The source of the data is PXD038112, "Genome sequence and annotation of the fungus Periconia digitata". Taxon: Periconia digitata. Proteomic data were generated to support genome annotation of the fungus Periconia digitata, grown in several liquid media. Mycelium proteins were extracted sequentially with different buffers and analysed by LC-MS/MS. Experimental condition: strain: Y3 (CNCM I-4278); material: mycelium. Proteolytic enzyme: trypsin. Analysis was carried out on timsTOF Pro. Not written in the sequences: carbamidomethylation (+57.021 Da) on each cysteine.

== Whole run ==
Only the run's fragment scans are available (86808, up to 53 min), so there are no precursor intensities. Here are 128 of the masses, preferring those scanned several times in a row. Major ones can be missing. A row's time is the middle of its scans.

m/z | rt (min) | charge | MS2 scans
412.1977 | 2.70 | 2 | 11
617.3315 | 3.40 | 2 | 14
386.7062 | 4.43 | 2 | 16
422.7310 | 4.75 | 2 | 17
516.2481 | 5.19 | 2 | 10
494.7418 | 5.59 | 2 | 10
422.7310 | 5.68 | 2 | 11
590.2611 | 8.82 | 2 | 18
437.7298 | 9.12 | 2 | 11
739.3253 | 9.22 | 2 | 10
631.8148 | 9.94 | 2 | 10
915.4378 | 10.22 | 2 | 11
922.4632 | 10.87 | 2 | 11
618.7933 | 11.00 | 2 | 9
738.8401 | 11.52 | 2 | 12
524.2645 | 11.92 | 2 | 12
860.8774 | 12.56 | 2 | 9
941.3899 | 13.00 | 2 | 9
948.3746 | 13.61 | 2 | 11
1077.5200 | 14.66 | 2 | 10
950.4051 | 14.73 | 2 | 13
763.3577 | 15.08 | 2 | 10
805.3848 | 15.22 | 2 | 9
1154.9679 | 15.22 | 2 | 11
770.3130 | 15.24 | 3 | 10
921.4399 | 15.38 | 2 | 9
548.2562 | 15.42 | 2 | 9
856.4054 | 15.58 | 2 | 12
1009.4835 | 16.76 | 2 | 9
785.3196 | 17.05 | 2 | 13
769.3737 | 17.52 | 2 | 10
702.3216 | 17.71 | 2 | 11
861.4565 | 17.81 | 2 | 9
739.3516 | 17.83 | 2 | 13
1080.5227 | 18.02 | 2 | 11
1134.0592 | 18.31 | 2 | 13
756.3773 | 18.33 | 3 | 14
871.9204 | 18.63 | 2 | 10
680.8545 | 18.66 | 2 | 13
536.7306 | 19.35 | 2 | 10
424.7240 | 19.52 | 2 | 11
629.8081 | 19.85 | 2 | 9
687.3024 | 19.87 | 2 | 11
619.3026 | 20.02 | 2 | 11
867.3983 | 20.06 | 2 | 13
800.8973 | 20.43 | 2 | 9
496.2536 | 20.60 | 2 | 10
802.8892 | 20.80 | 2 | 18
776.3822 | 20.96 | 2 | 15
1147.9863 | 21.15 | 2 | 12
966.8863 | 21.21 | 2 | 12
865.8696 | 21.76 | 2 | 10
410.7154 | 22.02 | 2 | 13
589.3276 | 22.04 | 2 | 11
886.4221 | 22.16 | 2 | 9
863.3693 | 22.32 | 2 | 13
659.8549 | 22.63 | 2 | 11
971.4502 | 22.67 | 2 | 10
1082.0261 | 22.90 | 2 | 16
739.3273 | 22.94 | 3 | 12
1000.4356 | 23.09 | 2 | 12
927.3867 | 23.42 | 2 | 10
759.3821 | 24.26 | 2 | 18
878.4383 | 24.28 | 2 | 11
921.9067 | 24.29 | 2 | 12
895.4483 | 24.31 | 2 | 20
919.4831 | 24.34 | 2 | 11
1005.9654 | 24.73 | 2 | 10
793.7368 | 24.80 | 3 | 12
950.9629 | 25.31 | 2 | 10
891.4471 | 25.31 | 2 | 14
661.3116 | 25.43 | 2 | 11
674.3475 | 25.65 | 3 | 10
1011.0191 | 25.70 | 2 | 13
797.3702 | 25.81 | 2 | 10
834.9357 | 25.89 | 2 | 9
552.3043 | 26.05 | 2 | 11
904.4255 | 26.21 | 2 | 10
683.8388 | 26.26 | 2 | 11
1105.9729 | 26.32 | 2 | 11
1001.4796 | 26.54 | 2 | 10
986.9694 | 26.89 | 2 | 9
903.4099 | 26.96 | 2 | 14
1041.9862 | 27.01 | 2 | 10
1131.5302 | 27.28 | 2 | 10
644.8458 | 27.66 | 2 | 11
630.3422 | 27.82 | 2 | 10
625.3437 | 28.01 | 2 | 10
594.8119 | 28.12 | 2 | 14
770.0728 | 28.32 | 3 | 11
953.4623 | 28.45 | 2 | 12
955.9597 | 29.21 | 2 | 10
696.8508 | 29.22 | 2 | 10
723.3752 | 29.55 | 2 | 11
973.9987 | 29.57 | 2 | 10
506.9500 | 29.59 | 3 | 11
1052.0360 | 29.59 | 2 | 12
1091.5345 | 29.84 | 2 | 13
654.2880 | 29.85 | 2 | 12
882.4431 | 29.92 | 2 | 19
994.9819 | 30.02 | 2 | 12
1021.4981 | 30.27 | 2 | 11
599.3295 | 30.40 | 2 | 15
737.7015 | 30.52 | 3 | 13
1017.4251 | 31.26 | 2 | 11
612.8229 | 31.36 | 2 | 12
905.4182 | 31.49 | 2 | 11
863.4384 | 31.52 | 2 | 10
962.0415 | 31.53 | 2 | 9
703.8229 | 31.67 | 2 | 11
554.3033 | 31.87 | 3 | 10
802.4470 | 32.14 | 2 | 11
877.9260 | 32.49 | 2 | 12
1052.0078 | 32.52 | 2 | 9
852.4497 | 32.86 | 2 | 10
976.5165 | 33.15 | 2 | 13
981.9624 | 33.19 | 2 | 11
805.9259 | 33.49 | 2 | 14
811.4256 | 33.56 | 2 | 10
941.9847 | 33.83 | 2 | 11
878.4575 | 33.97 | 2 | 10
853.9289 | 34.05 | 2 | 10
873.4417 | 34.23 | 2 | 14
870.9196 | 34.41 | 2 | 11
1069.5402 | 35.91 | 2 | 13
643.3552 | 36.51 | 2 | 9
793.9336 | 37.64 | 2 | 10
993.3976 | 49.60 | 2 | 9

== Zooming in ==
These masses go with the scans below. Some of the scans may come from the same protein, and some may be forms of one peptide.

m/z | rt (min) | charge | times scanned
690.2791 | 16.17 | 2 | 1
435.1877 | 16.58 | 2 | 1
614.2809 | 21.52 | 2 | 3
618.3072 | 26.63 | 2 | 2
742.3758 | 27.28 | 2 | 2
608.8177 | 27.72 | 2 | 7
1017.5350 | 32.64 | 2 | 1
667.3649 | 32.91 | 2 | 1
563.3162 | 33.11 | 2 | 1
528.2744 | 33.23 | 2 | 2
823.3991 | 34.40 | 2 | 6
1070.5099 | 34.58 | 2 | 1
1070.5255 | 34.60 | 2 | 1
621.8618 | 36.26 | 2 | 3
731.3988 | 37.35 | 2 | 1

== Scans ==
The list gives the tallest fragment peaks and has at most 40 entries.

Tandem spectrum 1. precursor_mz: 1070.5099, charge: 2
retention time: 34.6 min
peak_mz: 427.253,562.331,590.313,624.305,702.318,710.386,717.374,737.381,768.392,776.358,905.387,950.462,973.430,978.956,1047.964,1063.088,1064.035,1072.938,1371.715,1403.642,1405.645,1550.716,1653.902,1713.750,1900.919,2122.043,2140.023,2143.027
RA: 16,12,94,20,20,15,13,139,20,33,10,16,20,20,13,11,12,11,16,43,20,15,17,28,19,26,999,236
Peptide call: AIEIYFPSQCVDQAELEK
Confidence: low, 60%
Other contenders: none found
Source protein: Hydroxymethylglutaryl-CoA synthase (PDIGIT_LOCUS13734, A0A9W4URK1), if the peptide is right
Fragment matches:
- y6, 717.374
- y12, 1403.642
- y12^2, 702.318
- y13, 1550.716
- y14, 1713.750
- b4, 427.253
- b5, 590.313
- b6, 737.381
- b12-H2O, 1405.645
- p, 2140.023

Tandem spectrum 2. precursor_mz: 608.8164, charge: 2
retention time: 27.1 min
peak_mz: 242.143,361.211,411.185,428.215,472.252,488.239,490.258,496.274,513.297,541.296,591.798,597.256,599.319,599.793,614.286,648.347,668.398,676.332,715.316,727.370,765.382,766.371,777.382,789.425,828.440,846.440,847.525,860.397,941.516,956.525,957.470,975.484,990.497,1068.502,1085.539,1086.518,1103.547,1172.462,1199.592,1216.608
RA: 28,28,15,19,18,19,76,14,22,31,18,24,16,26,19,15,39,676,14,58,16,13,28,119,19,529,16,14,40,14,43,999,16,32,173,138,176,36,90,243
Peptide call: LQEGIWEVSR
Confidence: high, 99%
Other contenders: none found
Source protein: Small ribosomal subunit protein mS41 (PDIGIT_LOCUS14868, A0A9W4UWJ8)
Fragment matches:
- y3, 361.211
- y4, 490.258
- y5, 676.332
- y6, 789.425
- y7, 846.440
- y8, 975.484
- y8^2, 488.239
- y9, 1103.547
- b4, 428.215
- b5, 541.296
- b6, 727.370
- y4-H2O, 472.252
- y7-H2O, 828.440
- y8-H2O, 957.470
- y9-H2O, 1085.539
- y9-NH3, 1086.518
- b4-NH3, 411.185
- a5, 513.297

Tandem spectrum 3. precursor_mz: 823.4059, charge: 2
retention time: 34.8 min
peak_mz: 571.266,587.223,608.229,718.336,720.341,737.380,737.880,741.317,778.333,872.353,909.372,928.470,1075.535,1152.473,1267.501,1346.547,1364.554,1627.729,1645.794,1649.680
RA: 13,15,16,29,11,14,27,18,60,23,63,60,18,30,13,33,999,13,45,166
Peptide call: GDPSTLFPGTYYLSK
Confidence: low, 60%
Other contenders: none found
Source protein: Hydroxymethylglutaryl-CoA synthase (PDIGIT_LOCUS13734, A0A9W4URK1), if the peptide is right
Fragment matches:
- y8, 928.470
- y9, 1075.535
- y13^2, 737.380
- b6, 571.266
- b7, 718.336
- p, 1645.794

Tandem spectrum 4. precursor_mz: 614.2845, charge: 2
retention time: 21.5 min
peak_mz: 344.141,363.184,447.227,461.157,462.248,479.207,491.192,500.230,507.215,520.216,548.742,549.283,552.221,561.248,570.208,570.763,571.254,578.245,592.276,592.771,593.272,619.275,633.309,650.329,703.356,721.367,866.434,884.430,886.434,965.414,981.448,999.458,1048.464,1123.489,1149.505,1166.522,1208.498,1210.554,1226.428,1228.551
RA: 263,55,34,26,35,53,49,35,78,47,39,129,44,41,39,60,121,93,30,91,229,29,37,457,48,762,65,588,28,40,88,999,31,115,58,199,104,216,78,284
Peptide call: DLDYATSVTDK
Confidence: high, 99%
Other contenders: none found
Source protein: Hydroxymethylglutaryl-CoA synthase (PDIGIT_LOCUS13734, A0A9W4URK1)
Fragment matches:
- y3, 363.184
- y4, 462.248
- y5, 549.283
- y6, 650.329
- y7, 721.367
- y8, 884.430
- y9, 999.458
- y9^2, 500.230
- b3, 344.141
- b5, 578.245
- y6-NH3, 633.309
- y7-H2O, 703.356
- y9-H2O, 981.448

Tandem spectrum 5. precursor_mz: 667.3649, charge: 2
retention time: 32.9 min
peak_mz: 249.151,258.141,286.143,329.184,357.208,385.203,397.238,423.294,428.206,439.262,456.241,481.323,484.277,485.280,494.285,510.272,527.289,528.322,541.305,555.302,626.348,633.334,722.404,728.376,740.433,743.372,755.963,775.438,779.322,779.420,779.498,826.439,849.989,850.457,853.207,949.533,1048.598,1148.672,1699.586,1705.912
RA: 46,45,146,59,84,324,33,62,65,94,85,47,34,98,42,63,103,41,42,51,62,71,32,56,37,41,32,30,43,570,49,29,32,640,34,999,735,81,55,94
Peptide call: DAVVVAGDIALYK
Confidence: fairly high, 90%
Other contenders: none found
Source protein: Hydroxymethylglutaryl-CoA synthase (PDIGIT_LOCUS13734, A0A9W4URK1)
Fragment matches:
- y4, 494.285
- y6, 722.404
- y7, 779.420
- y8, 850.457
- y9, 949.533
- y10, 1048.598
- b3, 286.143
- b4, 385.203
- b5, 484.277
- b6, 555.302
- a3, 258.141

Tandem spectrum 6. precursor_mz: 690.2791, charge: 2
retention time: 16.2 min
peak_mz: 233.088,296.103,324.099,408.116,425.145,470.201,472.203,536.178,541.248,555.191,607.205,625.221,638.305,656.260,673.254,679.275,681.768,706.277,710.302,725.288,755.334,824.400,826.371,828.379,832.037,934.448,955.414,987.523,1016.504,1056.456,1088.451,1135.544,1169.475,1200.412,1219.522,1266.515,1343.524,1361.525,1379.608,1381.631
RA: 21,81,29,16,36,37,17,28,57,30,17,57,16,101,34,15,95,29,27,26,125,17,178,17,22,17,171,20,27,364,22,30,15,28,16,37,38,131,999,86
Peptide call: CYTEAVDACYK
Confidence: high, 99%
Other contenders: none found
Source protein: Hydroxymethylglutaryl-CoA synthase (PDIGIT_LOCUS13734, A0A9W4URK1)
Fragment matches:
- y3, 470.201
- y4, 541.248
- y5, 656.260
- y6, 755.334
- y7, 826.371
- y8, 955.414
- y9, 1056.456
- y10, 1219.522
- b2, 324.099
- b3, 425.145
- b5, 625.221
- b4-H2O, 536.178
- b5-H2O, 607.205
- b6-H2O, 706.277
- a2, 296.103
- p-NH3^2, 681.768

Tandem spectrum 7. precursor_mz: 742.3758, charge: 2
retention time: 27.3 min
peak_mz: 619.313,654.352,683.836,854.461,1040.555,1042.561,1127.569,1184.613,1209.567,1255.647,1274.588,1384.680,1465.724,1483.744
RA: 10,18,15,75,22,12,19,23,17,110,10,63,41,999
Peptide call: VEAGSWLSHLEQK
Confidence: high, 99%
Other contenders: none found
Source protein: Exocyst complex component Sec3 PIP2-binding N-terminal domain-containing protein (PDIGIT_LOCUS3819, A0A9W4U846)
Fragment matches:
- y5, 654.352
- y7, 854.461
- y8, 1040.555
- y9, 1127.569
- y10, 1184.613
- y11, 1255.647
- y12, 1384.680
- b11, 1209.567
- y11-H2O^2, 619.313
- y12-H2O^2, 683.836
- p, 1483.744

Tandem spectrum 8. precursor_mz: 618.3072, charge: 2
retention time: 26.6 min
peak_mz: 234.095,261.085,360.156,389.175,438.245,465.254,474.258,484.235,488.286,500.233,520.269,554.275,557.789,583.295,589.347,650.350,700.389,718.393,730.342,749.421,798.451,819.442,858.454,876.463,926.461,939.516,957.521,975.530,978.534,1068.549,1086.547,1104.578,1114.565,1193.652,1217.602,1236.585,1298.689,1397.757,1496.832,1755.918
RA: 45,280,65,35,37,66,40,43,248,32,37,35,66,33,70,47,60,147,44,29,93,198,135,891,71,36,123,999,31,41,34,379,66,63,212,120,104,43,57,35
Peptide call: MEVGTETLLDK
Confidence: high, 99%
Other contenders: none found
Source protein: Hydroxymethylglutaryl-CoA synthase (PDIGIT_LOCUS13734, A0A9W4URK1)
Fragment matches:
- y5, 589.347
- y6, 718.393
- y7, 819.442
- y8, 876.463
- y9, 975.530
- y10, 1104.578
- b3, 360.156
- y6-H2O, 700.389
- y8-H2O, 858.454
- y9-H2O, 957.521

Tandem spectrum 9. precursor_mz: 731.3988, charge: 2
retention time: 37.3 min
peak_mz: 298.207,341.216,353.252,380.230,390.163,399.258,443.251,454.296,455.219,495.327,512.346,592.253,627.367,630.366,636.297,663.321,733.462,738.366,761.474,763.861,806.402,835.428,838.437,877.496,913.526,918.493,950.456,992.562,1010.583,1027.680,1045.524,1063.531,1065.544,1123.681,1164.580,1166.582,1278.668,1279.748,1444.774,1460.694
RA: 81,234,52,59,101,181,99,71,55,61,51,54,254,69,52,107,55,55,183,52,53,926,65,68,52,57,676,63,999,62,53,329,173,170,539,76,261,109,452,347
Peptide call: ALLTIDPSFIESR
Confidence: fairly high, 90%
Other contenders: none found
Source protein: Exocyst complex component Sec3 PIP2-binding N-terminal domain-containing protein (PDIGIT_LOCUS3819, A0A9W4U846)
Fragment matches:
- y6, 738.366
- y7, 835.428
- y8, 950.456
- y9, 1063.531
- y10, 1164.580
- b3, 298.207
- b4, 399.258
- b5, 512.346
- b6, 627.367
- y9-H2O, 1045.524

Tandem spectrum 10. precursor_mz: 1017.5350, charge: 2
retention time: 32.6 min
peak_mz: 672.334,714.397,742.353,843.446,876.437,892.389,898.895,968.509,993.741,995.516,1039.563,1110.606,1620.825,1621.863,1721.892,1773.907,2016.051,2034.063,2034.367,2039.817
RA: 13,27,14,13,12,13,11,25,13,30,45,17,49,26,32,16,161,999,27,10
Peptide call: VVNTPVNAEAPVEPLEDLK
Confidence: fairly high, 90%
Other contenders: none found
Source protein: Small ribosomal subunit protein mS41 (PDIGIT_LOCUS14868, A0A9W4UWJ8)
Fragment matches:
- y6, 714.397
- y7, 843.446
- y9, 1039.563
- y10, 1110.606
- y15, 1620.825
- y16, 1721.892
- b10, 995.516
- p, 2034.063

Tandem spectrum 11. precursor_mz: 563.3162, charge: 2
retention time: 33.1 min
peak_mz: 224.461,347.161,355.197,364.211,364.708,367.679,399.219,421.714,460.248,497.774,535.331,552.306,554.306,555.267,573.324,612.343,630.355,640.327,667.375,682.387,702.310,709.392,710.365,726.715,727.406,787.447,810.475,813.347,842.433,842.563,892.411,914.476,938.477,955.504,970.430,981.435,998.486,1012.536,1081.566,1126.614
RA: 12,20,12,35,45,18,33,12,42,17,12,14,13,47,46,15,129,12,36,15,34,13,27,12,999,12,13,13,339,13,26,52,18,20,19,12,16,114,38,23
Peptide call: LGIDPGILDGR
Confidence: high, 99%
Other contenders: none found
Source protein: Exocyst complex component Sec3 PIP2-binding N-terminal domain-containing protein (PDIGIT_LOCUS3819, A0A9W4U846)
Fragment matches:
- y3, 347.161
- y4, 460.248
- y5, 573.324
- y6, 630.355
- y7, 727.406
- y7^2, 364.211
- y8, 842.433
- y8^2, 421.714
- y9, 955.504
- y10, 1012.536
- b4, 399.219
- y6-H2O, 612.343
- y7-H2O, 709.392
- y7-NH3, 710.365
- y7-H2O^2, 355.197
- y9-NH3, 938.477
- y10-H2O^2, 497.774
- p-H2O^2, 554.306

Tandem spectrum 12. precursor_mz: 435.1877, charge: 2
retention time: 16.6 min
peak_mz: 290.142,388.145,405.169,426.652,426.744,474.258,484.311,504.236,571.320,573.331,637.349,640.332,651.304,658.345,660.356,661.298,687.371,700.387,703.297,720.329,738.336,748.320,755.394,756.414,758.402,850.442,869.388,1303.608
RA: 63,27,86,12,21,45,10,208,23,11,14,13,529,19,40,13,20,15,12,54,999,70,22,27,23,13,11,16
Peptide call: MSFVDDR
Confidence: high, 99%
Other contenders: none found
Source protein: Hydroxymethylglutaryl-CoA synthase (PDIGIT_LOCUS13734, A0A9W4URK1)
Fragment matches:
- y2, 290.142
- y3, 405.169
- y4, 504.236
- y5, 651.304
- y6, 738.336
- y3-NH3, 388.145
- y6-H2O, 720.329

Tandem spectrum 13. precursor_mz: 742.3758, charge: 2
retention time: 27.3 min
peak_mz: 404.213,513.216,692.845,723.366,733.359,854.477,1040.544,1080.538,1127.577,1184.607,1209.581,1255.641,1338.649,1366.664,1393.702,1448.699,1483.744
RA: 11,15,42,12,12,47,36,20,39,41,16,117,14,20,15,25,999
The same precursor as scan 7 and at about the same time. Recurring here: that scan's b11, y7, y8, y9, y10 and y11.
Peptide call: VEAGSWLSHLEQK
Confidence: high, 99%
Other contenders: none found
Source protein: Exocyst complex component Sec3 PIP2-binding N-terminal domain-containing protein (PDIGIT_LOCUS3819, A0A9W4U846)
Fragment matches:
- y3, 404.213
- y7, 854.477
- y8, 1040.544
- y9, 1127.577
- y10, 1184.607
- y11, 1255.641
- y12^2, 692.845
- b10, 1080.538
- b11, 1209.581
- y6-H2O, 723.366
- y12-H2O, 1366.664
- p, 1483.744

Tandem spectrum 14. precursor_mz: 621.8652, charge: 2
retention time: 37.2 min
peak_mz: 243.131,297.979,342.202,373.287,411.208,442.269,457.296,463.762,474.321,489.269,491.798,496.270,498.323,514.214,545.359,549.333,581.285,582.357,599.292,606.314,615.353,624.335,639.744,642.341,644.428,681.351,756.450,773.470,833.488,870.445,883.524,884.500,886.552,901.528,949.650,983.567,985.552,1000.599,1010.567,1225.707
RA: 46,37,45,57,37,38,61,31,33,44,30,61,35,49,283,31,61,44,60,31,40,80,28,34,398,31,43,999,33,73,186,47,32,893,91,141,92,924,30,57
Peptide call: EIARDAITLLK
Confidence: medium, 70%
Other contenders: none found
Source protein: beta-glucosidase (PDIGIT_LOCUS8990, A0A9W4XWE9), if the peptide is right
Fragment matches:
- y3, 373.287
- y4, 474.321
- y7, 773.470
- y9, 1000.599
- b2, 243.131
- b8, 870.445
- b9, 983.567
- y4-NH3, 457.296
- y7-NH3, 756.450
- y9-H2O^2, 491.798

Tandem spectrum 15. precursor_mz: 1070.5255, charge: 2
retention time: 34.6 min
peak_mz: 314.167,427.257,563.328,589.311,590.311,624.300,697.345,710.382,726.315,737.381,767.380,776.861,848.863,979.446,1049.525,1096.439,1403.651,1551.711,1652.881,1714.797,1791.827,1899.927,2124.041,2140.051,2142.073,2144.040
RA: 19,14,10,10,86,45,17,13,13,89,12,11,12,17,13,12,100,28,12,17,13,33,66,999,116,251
Peptide call: AIEIYFPSQCVDQAELEK
Confidence: fairly high, 90%
Other contenders: none found
Source protein: Hydroxymethylglutaryl-CoA synthase (PDIGIT_LOCUS13734, A0A9W4URK1)
Fragment matches:
- y5, 589.311
- y12, 1403.651
- b3, 314.167
- b4, 427.257
- b5, 590.311
- b6, 737.381
- b9, 1049.525
- b13, 1551.711
- y14-NH3^2, 848.863

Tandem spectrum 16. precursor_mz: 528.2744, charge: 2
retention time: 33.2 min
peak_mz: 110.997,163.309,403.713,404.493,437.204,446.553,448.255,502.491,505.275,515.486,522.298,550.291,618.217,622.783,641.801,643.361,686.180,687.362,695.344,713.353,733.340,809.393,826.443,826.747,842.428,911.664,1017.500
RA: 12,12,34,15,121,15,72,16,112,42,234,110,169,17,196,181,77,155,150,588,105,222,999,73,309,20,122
Peptide call: not identified

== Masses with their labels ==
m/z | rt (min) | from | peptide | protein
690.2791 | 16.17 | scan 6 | CYTEAVDACYK | Hydroxymethylglutaryl-CoA synthase (A0A9W4URK1)
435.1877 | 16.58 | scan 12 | MSFVDDR | Hydroxymethylglutaryl-CoA synthase (A0A9W4URK1)
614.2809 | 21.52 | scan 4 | DLDYATSVTDK | Hydroxymethylglutaryl-CoA synthase (A0A9W4URK1)
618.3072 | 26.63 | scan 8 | MEVGTETLLDK | Hydroxymethylglutaryl-CoA synthase (A0A9W4URK1)
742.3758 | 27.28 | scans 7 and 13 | VEAGSWLSHLEQK | Exocyst complex component Sec3 PIP2-binding N-terminal domain-containing protein (A0A9W4U846)
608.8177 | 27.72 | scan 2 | LQEGIWEVSR | Small ribosomal subunit protein mS41 (A0A9W4UWJ8)
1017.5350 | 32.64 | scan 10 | VVNTPVNAEAPVEPLEDLK | Small ribosomal subunit protein mS41 (A0A9W4UWJ8)
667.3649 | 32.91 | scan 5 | DAVVVAGDIALYK | Hydroxymethylglutaryl-CoA synthase (A0A9W4URK1)
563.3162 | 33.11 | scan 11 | LGIDPGILDGR | Exocyst complex component Sec3 PIP2-binding N-terminal domain-containing protein (A0A9W4U846)
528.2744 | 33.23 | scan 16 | unknown | -
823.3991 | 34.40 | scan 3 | GDPSTLFPGTYYLSK (uncertain) | Hydroxymethylglutaryl-CoA synthase (A0A9W4URK1), if the peptide is right
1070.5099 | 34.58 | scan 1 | AIEIYFPSQCVDQAELEK (uncertain) | Hydroxymethylglutaryl-CoA synthase (A0A9W4URK1), if the peptide is right
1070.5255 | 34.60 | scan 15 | AIEIYFPSQCVDQAELEK | Hydroxymethylglutaryl-CoA synthase (A0A9W4URK1)
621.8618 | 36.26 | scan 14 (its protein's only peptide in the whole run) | EIARDAITLLK (uncertain) | beta-glucosidase (A0A9W4XWE9), if the peptide is right (rests on one peptide)
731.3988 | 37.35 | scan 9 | ALLTIDPSFIESR | Exocyst complex component Sec3 PIP2-binding N-terminal domain-containing protein (A0A9W4U846)

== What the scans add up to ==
- Scans 2 and 10: 2 peptides of Small ribosomal subunit protein mS41 (PDIGIT_LOCUS14868, A0A9W4UWJ8). These scans cover residues 152-170 and 203-212 of its 240 residues.
- Scans 4, 5, 6, 8, 12 and 15: 6 peptides of Hydroxymethylglutaryl-CoA synthase (PDIGIT_LOCUS13734, A0A9W4URK1). These scans cover residues 12-29, 47-53, 81-91, 143-155, 215-225 and 298-308 of its 458 residues. Scans 1 and 3 may belong here too.
- Scans 7, 9, 11 and 13: 3 peptides of Exocyst complex component Sec3 PIP2-binding N-terminal domain-containing protein (PDIGIT_LOCUS3819, A0A9W4U846). These scans cover residues 981-991, 1028-1040 and 1144-1156 of its 1759 residues.